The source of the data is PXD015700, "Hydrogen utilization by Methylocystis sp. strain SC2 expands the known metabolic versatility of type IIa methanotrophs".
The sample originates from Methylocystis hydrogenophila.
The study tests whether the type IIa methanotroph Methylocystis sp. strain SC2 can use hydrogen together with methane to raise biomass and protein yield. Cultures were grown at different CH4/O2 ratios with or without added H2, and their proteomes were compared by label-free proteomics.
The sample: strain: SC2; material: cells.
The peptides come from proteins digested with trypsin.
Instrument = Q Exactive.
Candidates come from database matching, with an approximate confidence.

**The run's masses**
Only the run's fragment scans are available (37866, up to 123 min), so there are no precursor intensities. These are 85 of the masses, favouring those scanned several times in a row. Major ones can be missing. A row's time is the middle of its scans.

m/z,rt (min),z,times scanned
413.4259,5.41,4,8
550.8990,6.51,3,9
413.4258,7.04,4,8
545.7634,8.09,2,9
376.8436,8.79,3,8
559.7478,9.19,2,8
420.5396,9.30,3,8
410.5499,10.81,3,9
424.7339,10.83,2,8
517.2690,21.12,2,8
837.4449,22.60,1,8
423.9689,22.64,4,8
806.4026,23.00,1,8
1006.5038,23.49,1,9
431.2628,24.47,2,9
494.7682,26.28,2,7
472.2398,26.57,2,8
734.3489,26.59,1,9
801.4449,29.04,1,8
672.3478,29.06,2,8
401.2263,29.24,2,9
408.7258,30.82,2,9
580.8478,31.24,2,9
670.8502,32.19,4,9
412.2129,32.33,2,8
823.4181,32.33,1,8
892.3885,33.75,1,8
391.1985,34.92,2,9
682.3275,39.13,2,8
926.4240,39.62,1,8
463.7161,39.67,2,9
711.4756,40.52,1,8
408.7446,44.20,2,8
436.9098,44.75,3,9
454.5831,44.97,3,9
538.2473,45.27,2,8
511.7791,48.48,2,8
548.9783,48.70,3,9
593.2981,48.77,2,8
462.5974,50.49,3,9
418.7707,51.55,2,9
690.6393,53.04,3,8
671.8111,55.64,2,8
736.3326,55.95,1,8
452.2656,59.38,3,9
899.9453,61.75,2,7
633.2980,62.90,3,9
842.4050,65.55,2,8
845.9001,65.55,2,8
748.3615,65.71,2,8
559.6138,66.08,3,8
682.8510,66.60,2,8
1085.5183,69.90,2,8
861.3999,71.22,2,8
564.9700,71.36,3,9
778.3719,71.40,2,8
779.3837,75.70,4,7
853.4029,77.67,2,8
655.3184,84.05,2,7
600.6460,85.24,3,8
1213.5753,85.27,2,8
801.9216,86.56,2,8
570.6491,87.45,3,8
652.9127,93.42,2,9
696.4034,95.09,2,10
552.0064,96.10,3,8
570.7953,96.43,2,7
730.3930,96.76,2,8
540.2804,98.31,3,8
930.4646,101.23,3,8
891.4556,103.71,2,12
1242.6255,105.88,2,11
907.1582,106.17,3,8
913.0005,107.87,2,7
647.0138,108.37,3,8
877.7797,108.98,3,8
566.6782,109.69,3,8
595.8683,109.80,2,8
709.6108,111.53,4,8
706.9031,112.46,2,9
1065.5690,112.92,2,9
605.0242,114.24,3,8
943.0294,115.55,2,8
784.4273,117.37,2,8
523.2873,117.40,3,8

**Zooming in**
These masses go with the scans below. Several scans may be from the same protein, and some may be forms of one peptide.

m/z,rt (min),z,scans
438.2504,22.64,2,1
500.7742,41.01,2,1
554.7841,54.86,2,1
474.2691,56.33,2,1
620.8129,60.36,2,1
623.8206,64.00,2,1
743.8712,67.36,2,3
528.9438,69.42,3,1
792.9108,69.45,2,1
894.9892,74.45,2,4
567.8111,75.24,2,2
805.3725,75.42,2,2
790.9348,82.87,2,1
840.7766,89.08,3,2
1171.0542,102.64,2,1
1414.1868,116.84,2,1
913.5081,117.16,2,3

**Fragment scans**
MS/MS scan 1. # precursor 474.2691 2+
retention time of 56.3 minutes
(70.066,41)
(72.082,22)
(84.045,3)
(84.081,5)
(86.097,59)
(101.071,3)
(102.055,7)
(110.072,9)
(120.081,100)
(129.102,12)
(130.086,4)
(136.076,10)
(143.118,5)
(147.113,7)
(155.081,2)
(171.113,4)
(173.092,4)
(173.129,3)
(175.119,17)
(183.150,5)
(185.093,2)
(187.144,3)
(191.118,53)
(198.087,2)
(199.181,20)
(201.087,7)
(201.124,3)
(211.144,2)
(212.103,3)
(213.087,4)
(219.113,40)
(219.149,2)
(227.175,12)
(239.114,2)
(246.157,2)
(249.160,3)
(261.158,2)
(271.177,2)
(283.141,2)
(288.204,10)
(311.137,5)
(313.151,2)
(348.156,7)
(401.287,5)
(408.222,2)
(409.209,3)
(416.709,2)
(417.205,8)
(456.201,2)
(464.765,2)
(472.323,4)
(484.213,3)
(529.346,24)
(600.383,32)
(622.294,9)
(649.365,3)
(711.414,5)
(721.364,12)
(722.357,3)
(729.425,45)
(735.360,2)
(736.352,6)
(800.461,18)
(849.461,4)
Proposed sequence: FAEAGALLR
Assignment confidence: 0.99
Fragment matches:
84.045  imm E-H2O
86.097  imm L/I
102.055  imm E
120.081  imm F
173.092  internal AE-CO
175.119  y1
191.118  a2
199.181  internal LL-CO
201.087  internal AE
219.113  b2
227.175  internal LL
271.177  y2-NH3
288.204  y2
348.156  b3
401.287  y3
472.323  y4
529.346  y5
600.383  y6
711.414  y7-H2O
729.425  y7
800.461  y8

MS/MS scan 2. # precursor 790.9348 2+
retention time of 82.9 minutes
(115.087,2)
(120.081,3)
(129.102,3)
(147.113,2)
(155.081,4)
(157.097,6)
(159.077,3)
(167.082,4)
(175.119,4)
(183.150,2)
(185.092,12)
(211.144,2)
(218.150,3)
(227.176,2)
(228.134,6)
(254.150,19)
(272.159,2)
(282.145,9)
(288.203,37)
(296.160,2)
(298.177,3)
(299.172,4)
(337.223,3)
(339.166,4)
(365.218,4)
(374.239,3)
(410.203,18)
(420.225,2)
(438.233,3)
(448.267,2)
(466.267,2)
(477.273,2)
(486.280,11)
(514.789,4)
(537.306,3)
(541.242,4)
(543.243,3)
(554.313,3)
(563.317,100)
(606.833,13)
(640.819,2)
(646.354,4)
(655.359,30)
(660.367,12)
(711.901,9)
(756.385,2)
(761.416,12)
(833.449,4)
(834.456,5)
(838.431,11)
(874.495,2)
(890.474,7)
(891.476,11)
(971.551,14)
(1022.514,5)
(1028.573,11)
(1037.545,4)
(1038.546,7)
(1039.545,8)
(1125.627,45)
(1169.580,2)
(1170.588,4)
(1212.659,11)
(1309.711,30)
Proposed sequence: no reliable match

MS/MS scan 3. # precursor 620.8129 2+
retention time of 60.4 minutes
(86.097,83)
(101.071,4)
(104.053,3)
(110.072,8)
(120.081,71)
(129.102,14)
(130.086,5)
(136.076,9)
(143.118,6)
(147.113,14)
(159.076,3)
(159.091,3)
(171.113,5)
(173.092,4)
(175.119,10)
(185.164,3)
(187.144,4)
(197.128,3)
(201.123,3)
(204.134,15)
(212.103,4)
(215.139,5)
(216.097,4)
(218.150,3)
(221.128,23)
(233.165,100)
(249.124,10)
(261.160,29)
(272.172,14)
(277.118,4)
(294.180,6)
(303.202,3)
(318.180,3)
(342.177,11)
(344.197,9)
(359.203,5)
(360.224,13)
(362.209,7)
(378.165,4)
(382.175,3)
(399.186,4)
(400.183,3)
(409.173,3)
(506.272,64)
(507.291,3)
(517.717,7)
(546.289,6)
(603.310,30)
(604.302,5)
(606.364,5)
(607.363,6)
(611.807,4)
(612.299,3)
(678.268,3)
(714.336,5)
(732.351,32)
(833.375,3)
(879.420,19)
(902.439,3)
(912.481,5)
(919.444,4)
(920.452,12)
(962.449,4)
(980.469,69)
Proposed sequence: FITFEGGEGVGK
Assignment confidence: 0.99
Fragment matches:
86.097  imm L/I
120.081  imm F
129.102  y1-H2O
130.086  y1-NH3
147.113  y1
187.144  internal IT-CO
197.128  internal IT-H2O
204.134  y2
215.139  internal IT
221.128  internal TF-CO
233.165  a2
249.124  internal TF
261.160  b2
277.118  internal FE
303.202  y3
344.197  b3-H2O
360.224  y4
362.209  b3
378.165  internal TFE
546.289  y6
603.310  y7
611.807  prec-H2O 2+
612.299  prec-NH3 2+
714.336  y8-H2O
732.351  y8
879.420  y9
962.449  y10-H2O
980.469  y10

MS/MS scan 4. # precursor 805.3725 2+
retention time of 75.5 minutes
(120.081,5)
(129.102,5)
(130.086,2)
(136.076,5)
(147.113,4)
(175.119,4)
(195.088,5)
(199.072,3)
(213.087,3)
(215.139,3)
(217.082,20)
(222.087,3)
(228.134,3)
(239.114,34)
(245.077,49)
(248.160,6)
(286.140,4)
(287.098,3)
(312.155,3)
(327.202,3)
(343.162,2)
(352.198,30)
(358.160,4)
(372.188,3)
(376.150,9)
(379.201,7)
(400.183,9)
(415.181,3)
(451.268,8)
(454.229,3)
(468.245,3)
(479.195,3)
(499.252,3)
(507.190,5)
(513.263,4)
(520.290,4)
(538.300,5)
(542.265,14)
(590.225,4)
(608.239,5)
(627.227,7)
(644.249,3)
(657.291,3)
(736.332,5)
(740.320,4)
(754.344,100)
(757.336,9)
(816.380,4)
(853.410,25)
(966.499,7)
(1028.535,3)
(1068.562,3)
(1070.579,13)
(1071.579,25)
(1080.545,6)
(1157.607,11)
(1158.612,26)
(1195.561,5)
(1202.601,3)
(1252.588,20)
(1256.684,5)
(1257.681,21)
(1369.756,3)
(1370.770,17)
Proposed sequence: DEIGDNLVPDYMTK
Assignment confidence: 0.99
Fragment matches:
129.102  y1-H2O
130.086  y1-NH3
136.076  imm Y
147.113  y1
213.087  internal PD
217.082  a2
228.134  internal NL
245.077  b2
248.160  y2
286.140  internal IGD
287.098  internal GDN
312.155  internal VPD
327.202  internal NLV
343.162  internal DNL
358.160  b3
376.150  internal PDY
379.201  y3
400.183  internal IGDN
415.181  b4
507.190  internal PDYM
542.265  y4
608.239  internal PDYMT
627.227  b6-NH3
644.249  b6
657.291  y5
736.332  y6-H2O
754.344  y6
757.336  b7
853.410  y7
966.499  y8
1080.545  y9
1195.561  y10
1252.588  y11

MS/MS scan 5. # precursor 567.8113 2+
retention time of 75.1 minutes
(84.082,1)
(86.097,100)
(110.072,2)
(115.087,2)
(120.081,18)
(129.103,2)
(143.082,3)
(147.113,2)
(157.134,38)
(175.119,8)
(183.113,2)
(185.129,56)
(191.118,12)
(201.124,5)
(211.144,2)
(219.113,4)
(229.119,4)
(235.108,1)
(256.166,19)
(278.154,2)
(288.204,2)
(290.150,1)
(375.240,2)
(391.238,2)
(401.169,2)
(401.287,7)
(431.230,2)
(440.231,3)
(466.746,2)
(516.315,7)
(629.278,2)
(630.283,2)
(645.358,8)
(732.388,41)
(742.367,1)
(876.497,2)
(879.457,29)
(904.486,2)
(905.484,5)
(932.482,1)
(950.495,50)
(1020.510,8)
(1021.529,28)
Proposed sequence: IAAFSEDLLR
Assignment confidence: 0.99
Fragment matches:
86.097  imm L/I
115.087  internal AA-CO
120.081  imm F
143.082  internal AA
157.134  a2
175.119  y1
185.129  b2
191.118  internal AF-CO
219.113  internal AF
235.108  internal FS
256.166  b3
288.204  y2
290.150  internal AAF
401.287  y3
431.230  y7-H2O 2+
440.231  y7 2+
466.746  y8-H2O 2+
516.315  y4
645.358  y5
732.388  y6
879.457  y7
932.482  y8-H2O
950.495  y8
1021.529  y9
Likely also present: IDGDDLLIMK [z=2] - y1 147.113, b2 229.119, y2 278.154, y3 391.238, b4 401.169, b6 629.278, b7 742.367, y8 904.486

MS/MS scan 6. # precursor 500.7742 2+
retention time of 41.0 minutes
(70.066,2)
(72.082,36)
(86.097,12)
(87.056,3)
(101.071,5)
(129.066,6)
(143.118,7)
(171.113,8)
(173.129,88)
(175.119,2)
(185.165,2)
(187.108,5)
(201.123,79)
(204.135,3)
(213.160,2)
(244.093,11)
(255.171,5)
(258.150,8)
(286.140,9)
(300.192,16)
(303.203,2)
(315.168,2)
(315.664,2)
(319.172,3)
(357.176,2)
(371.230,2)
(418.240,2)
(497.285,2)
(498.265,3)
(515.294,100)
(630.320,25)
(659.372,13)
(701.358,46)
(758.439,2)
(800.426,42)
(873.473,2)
Proposed sequence: SLVADPVGSR
Assignment confidence: 0.99
Fragment matches:
70.066  imm P
72.082  imm V
86.097  imm L/I
143.118  internal VA-CO
171.113  internal VA
173.129  a2
175.119  y1
185.165  internal LV-CO
201.123  b2
213.160  internal LV
258.150  y5 2+
286.140  internal VAD
300.192  b3
315.664  y6 2+
319.172  y3
371.230  b4
418.240  y4
497.285  y5-H2O
498.265  y5-NH3
515.294  y5
630.320  y6
701.358  y7
800.426  y8

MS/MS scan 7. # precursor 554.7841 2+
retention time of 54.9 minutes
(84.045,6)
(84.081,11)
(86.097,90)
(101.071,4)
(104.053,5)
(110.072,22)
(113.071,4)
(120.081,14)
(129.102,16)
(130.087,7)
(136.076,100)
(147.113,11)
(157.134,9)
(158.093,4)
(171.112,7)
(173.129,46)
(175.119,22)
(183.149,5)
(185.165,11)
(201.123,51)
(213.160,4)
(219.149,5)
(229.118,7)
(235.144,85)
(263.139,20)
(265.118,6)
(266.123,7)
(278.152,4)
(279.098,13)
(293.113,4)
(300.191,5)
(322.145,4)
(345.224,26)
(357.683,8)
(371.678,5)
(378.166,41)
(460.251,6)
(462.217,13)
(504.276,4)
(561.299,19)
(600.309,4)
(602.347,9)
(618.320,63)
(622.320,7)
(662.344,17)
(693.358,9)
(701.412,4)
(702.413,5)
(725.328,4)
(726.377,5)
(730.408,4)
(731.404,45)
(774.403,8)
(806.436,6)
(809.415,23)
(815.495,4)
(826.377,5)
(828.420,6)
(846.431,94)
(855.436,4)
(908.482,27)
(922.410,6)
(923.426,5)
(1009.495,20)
Proposed sequence: VYDLGTDLGR
Assignment confidence: 0.99
Fragment matches:
86.097  imm L/I
136.076  imm Y
158.093  y1-NH3
171.112  internal LG
175.119  y1
201.123  internal DL-CO
229.118  internal DL
235.144  a2
263.139  b2
279.098  internal YD
345.224  y3
378.166  b3
460.251  y4
561.299  y5
600.309  y6-H2O
618.320  y6
731.404  y7
828.420  y8-H2O
846.431  y8
1009.495  y9

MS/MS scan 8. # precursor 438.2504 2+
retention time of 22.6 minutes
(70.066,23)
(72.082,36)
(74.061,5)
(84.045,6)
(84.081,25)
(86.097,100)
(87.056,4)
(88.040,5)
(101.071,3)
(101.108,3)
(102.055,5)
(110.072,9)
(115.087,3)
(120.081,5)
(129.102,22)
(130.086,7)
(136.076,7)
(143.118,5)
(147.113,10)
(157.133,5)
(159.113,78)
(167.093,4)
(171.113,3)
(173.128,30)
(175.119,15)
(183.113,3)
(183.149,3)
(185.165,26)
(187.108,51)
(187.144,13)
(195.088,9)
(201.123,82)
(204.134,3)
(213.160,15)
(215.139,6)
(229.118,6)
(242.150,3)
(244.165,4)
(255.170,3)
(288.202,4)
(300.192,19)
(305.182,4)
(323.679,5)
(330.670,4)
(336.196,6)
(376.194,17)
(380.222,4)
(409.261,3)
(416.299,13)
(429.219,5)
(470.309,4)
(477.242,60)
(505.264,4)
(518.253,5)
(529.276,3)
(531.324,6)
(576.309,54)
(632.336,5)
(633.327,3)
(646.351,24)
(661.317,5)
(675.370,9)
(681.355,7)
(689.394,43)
Proposed sequence: SVIVTGGSR
Assignment confidence: 0.99
Fragment matches:
72.082  imm V
74.061  imm T
86.097  imm L/I
159.113  a2
173.128  internal VT-CO
175.119  y1
183.113  internal VT-H2O
185.165  internal VI-CO
187.108  b2
201.123  internal VT
213.160  internal VI
300.192  b3
336.196  y7-H2O 2+
376.194  y4
477.242  y5
576.309  y6
689.394  y7

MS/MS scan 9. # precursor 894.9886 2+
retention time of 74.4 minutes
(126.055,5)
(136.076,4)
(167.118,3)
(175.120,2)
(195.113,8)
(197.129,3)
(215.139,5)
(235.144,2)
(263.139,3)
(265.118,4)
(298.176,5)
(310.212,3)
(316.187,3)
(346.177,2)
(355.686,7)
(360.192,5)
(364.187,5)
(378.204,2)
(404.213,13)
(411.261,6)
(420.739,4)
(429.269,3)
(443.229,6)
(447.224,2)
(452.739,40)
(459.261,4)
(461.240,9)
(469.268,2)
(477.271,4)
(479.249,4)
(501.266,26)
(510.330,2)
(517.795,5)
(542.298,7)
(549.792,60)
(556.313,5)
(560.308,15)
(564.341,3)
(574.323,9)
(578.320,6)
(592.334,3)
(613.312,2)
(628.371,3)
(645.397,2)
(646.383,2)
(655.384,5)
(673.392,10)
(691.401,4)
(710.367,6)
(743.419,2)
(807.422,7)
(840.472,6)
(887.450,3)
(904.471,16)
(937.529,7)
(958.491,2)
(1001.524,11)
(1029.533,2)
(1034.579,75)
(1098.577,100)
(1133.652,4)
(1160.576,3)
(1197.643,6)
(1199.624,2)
Proposed sequence: unknown

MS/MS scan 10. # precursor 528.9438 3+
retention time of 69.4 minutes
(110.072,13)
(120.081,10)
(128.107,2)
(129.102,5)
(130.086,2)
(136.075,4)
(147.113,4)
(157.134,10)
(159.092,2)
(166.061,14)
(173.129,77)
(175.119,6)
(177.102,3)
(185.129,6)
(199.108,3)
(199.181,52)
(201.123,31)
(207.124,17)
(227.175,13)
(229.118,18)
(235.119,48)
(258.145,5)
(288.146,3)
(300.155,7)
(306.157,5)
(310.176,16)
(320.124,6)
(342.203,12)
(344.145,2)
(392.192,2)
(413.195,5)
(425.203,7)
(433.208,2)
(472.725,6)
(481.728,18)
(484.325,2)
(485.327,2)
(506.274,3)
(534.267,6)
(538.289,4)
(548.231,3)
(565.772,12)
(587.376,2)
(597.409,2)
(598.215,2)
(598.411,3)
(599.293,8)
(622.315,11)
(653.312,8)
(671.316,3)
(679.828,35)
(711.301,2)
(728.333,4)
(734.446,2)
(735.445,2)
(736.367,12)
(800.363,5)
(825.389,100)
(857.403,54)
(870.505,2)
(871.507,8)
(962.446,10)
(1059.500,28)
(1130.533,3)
Proposed sequence: LLDLAPHPEGGFYR
Assignment confidence: 0.99
Fragment matches:
110.072  imm H
120.081  imm F
136.075  imm Y
157.134  internal LA-CO
175.119  y1
185.129  internal LA
199.181  a2
207.124  internal PH-CO
227.175  b2
229.118  internal LD
235.119  internal PH
300.155  internal DLA
306.157  internal APH
342.203  b3
413.195  y7 2+
472.725  y8-H2O 2+
481.728  y8 2+
565.772  y10 2+
599.293  y5
622.315  y11 2+
671.316  y12-NH3 2+
679.828  y12 2+
728.333  y6
736.367  y13 2+
825.389  y7
962.446  y8
1059.500  y9
1130.533  y10
Likely also present: SLGFDIDYK [z=2] - y1 147.113, b2 201.123, b3 258.145, y2 310.176, y3 425.203, y4 538.289, y5 653.312, y7 857.403

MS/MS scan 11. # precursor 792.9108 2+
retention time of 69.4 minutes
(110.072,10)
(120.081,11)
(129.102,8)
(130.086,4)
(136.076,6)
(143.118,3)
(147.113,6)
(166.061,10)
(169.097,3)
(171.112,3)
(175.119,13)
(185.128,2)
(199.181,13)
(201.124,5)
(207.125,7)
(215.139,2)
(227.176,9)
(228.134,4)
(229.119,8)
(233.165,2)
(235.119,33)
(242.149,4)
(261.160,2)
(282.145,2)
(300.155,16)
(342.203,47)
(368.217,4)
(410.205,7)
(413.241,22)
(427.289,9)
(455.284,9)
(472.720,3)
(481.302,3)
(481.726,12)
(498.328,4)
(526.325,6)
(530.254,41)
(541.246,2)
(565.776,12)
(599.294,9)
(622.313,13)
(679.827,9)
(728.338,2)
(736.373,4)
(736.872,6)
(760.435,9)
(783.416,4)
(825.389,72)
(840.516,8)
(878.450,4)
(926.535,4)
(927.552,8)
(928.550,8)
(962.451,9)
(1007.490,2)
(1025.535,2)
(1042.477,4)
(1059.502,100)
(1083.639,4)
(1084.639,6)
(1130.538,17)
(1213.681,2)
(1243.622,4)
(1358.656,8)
Same neutral mass as scan 10, at another charge and at about the same time. Recurring here: that scan's y8, y8 2+, y9, y10, y10 2+, y11 2+, y12 2+ and y13 2+.
Proposed sequence: LLDLAPHPEGGFYR
Assignment confidence: 0.99
Fragment matches:
110.072  imm H
120.081  imm F
136.076  imm Y
169.097  internal AP
175.119  y1
185.128  internal LA
199.181  a2
201.124  internal LD-CO
207.125  internal PH-CO
227.176  b2
229.119  internal LD
235.119  internal PH
300.155  internal DLA
342.203  b3
413.241  internal LDLA
427.289  a4
455.284  b4
472.720  y8-H2O 2+
481.726  y8 2+
498.328  a5
526.325  b5
530.254  y9 2+
565.776  y10 2+
599.294  y5
622.313  y11 2+
679.827  y12 2+
728.338  y6
736.373  y13 2+
736.872  y13 2+ iso1
760.435  b7
825.389  y7
962.451  y8
1025.535  b10-H2O
1042.477  y9-NH3
1059.502  y9
1130.538  y10
1243.622  y11
1358.656  y12

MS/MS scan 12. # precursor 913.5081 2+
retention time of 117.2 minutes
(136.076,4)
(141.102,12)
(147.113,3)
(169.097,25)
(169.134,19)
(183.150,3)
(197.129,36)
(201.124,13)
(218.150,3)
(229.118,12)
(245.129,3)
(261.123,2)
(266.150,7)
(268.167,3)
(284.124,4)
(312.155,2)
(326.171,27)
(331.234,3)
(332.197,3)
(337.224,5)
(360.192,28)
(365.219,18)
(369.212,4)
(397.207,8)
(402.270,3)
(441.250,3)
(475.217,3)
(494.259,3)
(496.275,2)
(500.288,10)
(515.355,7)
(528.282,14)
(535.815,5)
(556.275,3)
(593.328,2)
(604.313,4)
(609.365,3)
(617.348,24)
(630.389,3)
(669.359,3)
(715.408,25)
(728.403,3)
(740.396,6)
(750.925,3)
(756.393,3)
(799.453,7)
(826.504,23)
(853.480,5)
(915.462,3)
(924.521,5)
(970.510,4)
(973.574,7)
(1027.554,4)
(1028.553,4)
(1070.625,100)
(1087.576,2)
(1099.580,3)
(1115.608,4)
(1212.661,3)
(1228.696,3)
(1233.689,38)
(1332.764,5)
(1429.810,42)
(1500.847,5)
Proposed sequence: DLPAPVYPFPVDLALAK
Assignment confidence: 0.99
Fragment matches:
136.076  imm Y
141.102  internal PA-CO
147.113  y1
169.097  internal PA
169.134  internal PV-CO
197.129  internal PV
201.124  a2
218.150  y2
229.118  b2
245.129  internal PF
261.123  internal YP
266.150  internal PAP
268.167  internal APV
312.155  internal PVD
326.171  b3
331.234  y3
360.192  internal PVY
365.219  internal PAPV
369.212  a4
397.207  b4
402.270  y4
441.250  internal PFPV
494.259  b5
496.275  internal PVDLA
515.355  y5
528.282  internal PAPVY
535.815  y10 2+
556.275  internal PFPVD
593.328  b6
604.313  internal PVYPF
609.365  internal PVDLAL
617.348  y11 2+
669.359  internal PFPVDL
715.408  y13 2+
728.403  a7
750.925  y14 2+
756.393  b7
799.453  y15 2+
826.504  y8
973.574  y9
1070.625  y10
1233.689  y11
1332.764  y12
1429.810  y13
1500.847  y14

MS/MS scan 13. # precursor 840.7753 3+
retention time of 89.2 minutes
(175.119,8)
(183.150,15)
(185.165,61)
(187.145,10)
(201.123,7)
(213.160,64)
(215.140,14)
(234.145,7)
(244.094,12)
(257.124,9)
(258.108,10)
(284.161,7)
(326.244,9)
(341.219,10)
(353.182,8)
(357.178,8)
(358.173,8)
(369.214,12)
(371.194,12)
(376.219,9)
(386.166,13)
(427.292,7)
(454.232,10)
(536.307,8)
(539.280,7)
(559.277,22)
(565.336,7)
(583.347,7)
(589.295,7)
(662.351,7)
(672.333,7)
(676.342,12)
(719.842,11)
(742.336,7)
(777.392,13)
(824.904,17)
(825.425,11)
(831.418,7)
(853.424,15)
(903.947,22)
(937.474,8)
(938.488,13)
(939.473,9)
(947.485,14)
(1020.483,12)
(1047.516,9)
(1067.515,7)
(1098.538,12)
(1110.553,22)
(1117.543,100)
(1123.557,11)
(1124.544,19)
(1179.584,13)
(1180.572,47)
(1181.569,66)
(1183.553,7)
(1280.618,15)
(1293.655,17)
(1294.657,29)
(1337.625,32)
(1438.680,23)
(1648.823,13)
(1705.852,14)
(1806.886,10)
Proposed sequence: IVLTSSITGPITGYPGWTHYAASK
Assignment confidence: 0.99
Fragment matches:
185.165  a2
187.145  internal LT-CO
201.123  internal SI
213.160  b2
215.140  internal LT
234.145  y2
326.244  b3
369.214  internal ITGP
376.219  y4
427.292  b4
539.280  y5
559.277  y10 2+
583.347  b6-H2O
676.342  y6
719.842  y13 2+
742.336  internal PGWTHY
777.392  y7
824.904  y15 2+
853.424  y16 2+
903.947  y17 2+
1020.483  y9
1047.516  y20 2+
1117.543  y10
1280.618  y11
1337.625  y12
1438.680  y13
1648.823  y15
1705.852  y16
1806.886  y17

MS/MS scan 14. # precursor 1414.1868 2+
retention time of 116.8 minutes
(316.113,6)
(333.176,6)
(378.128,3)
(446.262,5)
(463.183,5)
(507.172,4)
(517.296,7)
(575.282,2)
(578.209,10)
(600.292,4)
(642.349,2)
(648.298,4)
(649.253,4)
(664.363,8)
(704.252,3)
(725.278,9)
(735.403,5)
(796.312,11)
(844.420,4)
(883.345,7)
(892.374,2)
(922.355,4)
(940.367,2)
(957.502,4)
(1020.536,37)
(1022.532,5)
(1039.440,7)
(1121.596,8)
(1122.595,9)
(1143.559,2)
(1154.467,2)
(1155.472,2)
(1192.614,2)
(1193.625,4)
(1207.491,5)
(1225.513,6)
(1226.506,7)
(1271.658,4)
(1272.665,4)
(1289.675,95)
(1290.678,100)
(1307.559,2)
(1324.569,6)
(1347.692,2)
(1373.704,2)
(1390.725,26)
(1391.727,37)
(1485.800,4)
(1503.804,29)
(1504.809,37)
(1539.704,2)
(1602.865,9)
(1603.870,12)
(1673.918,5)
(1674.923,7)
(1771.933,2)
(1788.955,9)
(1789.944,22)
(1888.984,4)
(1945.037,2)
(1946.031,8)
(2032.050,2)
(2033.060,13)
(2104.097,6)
Proposed sequence: unknown

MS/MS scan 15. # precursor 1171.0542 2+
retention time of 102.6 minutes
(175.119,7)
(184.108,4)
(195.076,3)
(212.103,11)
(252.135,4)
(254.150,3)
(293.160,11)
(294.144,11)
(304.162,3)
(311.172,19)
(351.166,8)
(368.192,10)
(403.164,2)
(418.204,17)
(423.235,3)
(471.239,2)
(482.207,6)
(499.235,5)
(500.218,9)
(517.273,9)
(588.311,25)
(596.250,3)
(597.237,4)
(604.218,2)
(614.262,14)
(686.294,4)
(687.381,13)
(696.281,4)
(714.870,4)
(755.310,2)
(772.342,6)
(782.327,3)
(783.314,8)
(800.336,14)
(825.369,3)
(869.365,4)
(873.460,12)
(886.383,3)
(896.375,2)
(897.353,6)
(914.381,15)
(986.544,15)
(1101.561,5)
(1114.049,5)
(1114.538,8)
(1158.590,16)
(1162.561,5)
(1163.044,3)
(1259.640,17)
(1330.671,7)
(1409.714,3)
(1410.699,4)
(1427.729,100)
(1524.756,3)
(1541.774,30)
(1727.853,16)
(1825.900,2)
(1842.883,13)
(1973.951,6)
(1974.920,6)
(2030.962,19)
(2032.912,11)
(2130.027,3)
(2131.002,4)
Proposed sequence: NPVGMDWNPATGDLWVAVNER
Assignment confidence: 0.99
Fragment matches:
175.119  y1
184.108  a2
195.076  b2-NH3
212.103  b2
254.150  internal PVG
293.160  b3-H2O
294.144  b3-NH3
304.162  y2
311.172  b3
351.166  b4-NH3
368.192  b4
403.164  internal VGMD
418.204  y3
471.239  a5
482.207  b5-NH3
499.235  b5
500.218  internal PVGMD
517.273  y4
588.311  y5
596.250  b6-H2O
597.237  b6-NH3
614.262  b6
686.294  internal PVGMDW
687.381  y6
772.342  a7
782.327  b7-H2O
783.314  b7-NH3
800.336  b7
873.460  y7
886.383  a8
896.375  b8-H2O
897.353  b8-NH3
914.381  b8
986.544  y8
1101.561  y9
1158.590  y10
1259.640  y11
1330.671  y12
1409.714  y13-H2O
1410.699  y13-NH3
1427.729  y13
1524.756  y14-NH3
1541.774  y14
1727.853  y15
1842.883  y16
2130.027  y19

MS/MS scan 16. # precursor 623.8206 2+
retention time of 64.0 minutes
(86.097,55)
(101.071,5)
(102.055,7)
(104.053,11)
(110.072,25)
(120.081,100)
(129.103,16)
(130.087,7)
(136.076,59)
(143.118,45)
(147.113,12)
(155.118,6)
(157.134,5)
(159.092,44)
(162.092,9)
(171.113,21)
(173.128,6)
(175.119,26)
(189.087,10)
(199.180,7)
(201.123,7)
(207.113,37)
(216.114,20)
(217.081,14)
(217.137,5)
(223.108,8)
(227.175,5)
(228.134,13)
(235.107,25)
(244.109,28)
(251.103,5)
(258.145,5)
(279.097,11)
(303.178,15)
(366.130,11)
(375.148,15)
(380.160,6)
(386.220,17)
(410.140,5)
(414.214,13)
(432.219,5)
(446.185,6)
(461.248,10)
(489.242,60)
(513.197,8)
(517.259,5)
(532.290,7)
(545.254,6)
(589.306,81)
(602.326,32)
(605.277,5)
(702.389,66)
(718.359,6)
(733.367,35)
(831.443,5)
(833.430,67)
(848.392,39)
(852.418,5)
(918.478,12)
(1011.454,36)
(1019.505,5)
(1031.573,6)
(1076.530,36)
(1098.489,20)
Proposed sequence: not identified

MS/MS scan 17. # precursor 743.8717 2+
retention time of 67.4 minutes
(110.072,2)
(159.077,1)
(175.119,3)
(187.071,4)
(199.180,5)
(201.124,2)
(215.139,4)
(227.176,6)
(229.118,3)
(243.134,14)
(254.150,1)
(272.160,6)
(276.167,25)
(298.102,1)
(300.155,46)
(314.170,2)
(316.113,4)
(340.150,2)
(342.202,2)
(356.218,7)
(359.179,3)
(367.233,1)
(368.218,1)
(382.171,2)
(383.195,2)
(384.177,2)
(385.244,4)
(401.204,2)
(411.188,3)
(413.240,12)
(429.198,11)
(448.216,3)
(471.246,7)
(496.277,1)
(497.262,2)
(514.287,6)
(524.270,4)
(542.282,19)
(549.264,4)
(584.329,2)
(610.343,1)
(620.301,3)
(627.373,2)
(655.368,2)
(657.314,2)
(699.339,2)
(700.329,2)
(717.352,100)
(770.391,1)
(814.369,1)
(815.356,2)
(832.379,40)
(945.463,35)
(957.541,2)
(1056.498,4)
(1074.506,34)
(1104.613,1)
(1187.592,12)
Proposed sequence: ADILEIDPATGDTR
Assignment confidence: 0.99
Fragment matches:
159.077  a2
175.119  y1
187.071  b2
199.180  internal IL-CO
201.124  internal DI-CO
215.139  internal LE-CO
227.176  internal IL
229.118  internal DI
243.134  internal LE
272.160  a3
276.167  y2
300.155  b3
342.202  internal DIL
356.218  internal ILE
359.179  y7 2+
385.244  a4
413.240  b4
448.216  y4
471.246  internal DILE
514.287  a5
524.270  b5-H2O
542.282  b5
549.264  y5
620.301  y6
627.373  a6
655.368  b6
699.339  y7-H2O
700.329  y7-NH3
717.352  y7
770.391  b7
814.369  y8-H2O
815.356  y8-NH3
832.379  y8
945.463  y9
1056.498  y10-H2O
1074.506  y10
1187.592  y11

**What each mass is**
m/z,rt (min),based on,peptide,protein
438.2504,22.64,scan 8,SVIVTGGSR,fabG
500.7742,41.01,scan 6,SLVADPVGSR,Sorbosone dehydrogenase family protein (A0ABX6EKV1)
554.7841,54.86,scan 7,VYDLGTDLGR,Cytochrome C (A0A3G8M9J0)
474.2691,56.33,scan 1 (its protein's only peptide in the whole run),FAEAGALLR,Lytic transglycosylase domain-containing protein (A0ABX6EJ31) (rests on one peptide)
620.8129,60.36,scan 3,FITFEGGEGVGK,tmk
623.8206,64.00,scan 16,not assigned,-
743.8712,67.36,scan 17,ADILEIDPATGDTR,Sorbosone dehydrogenase family protein (A0ABX6EKV1)
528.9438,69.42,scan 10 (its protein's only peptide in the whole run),LLDLAPHPEGGFYR,Cupin domain-containing protein (A0ABX6EJ94) (rests on one peptide)
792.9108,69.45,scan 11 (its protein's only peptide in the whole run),LLDLAPHPEGGFYR,Cupin domain-containing protein (A0ABX6EJ94) (rests on one peptide)
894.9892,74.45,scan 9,not assigned,-
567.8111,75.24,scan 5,IAAFSEDLLR,Cytochrome C (A0A3G8M9J0)
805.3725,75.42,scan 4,DEIGDNLVPDYMTK,Sorbosone dehydrogenase family protein (A0ABX6EKV1)
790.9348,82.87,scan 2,not assigned,-
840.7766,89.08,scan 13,IVLTSSITGPITGYPGWTHYAASK,fabG
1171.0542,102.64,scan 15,NPVGMDWNPATGDLWVAVNER,Sorbosone dehydrogenase family protein (A0ABX6EKV1)
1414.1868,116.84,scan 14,not assigned,-
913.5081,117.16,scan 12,DLPAPVYPFPVDLALAK,Cytochrome C (A0A3G8M9J0)

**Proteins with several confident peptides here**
- Scans 4, 6, 15 and 17: 4 peptides of Sorbosone dehydrogenase family protein (F7D13_15770, A0ABX6EKV1, Methylocystis rosea). These scans cover residues 210-219, 242-255 and 263-297 of its 443 residues.
- Scans 5, 7 and 12: 3 peptides of Cytochrome C (EHO51_12485, A0A3G8M9J0, Methylocystis rosea). These scans cover residues 377-403 and 424-433 of its 606 residues.
- Scans 8 and 13: 2 peptides of 3-oxoacyl-ACP reductase FabG (fabG, A0ABX6ECU1, Methylocystis rosea). These scans cover residues 9-17 and 138-161 of its 261 residues.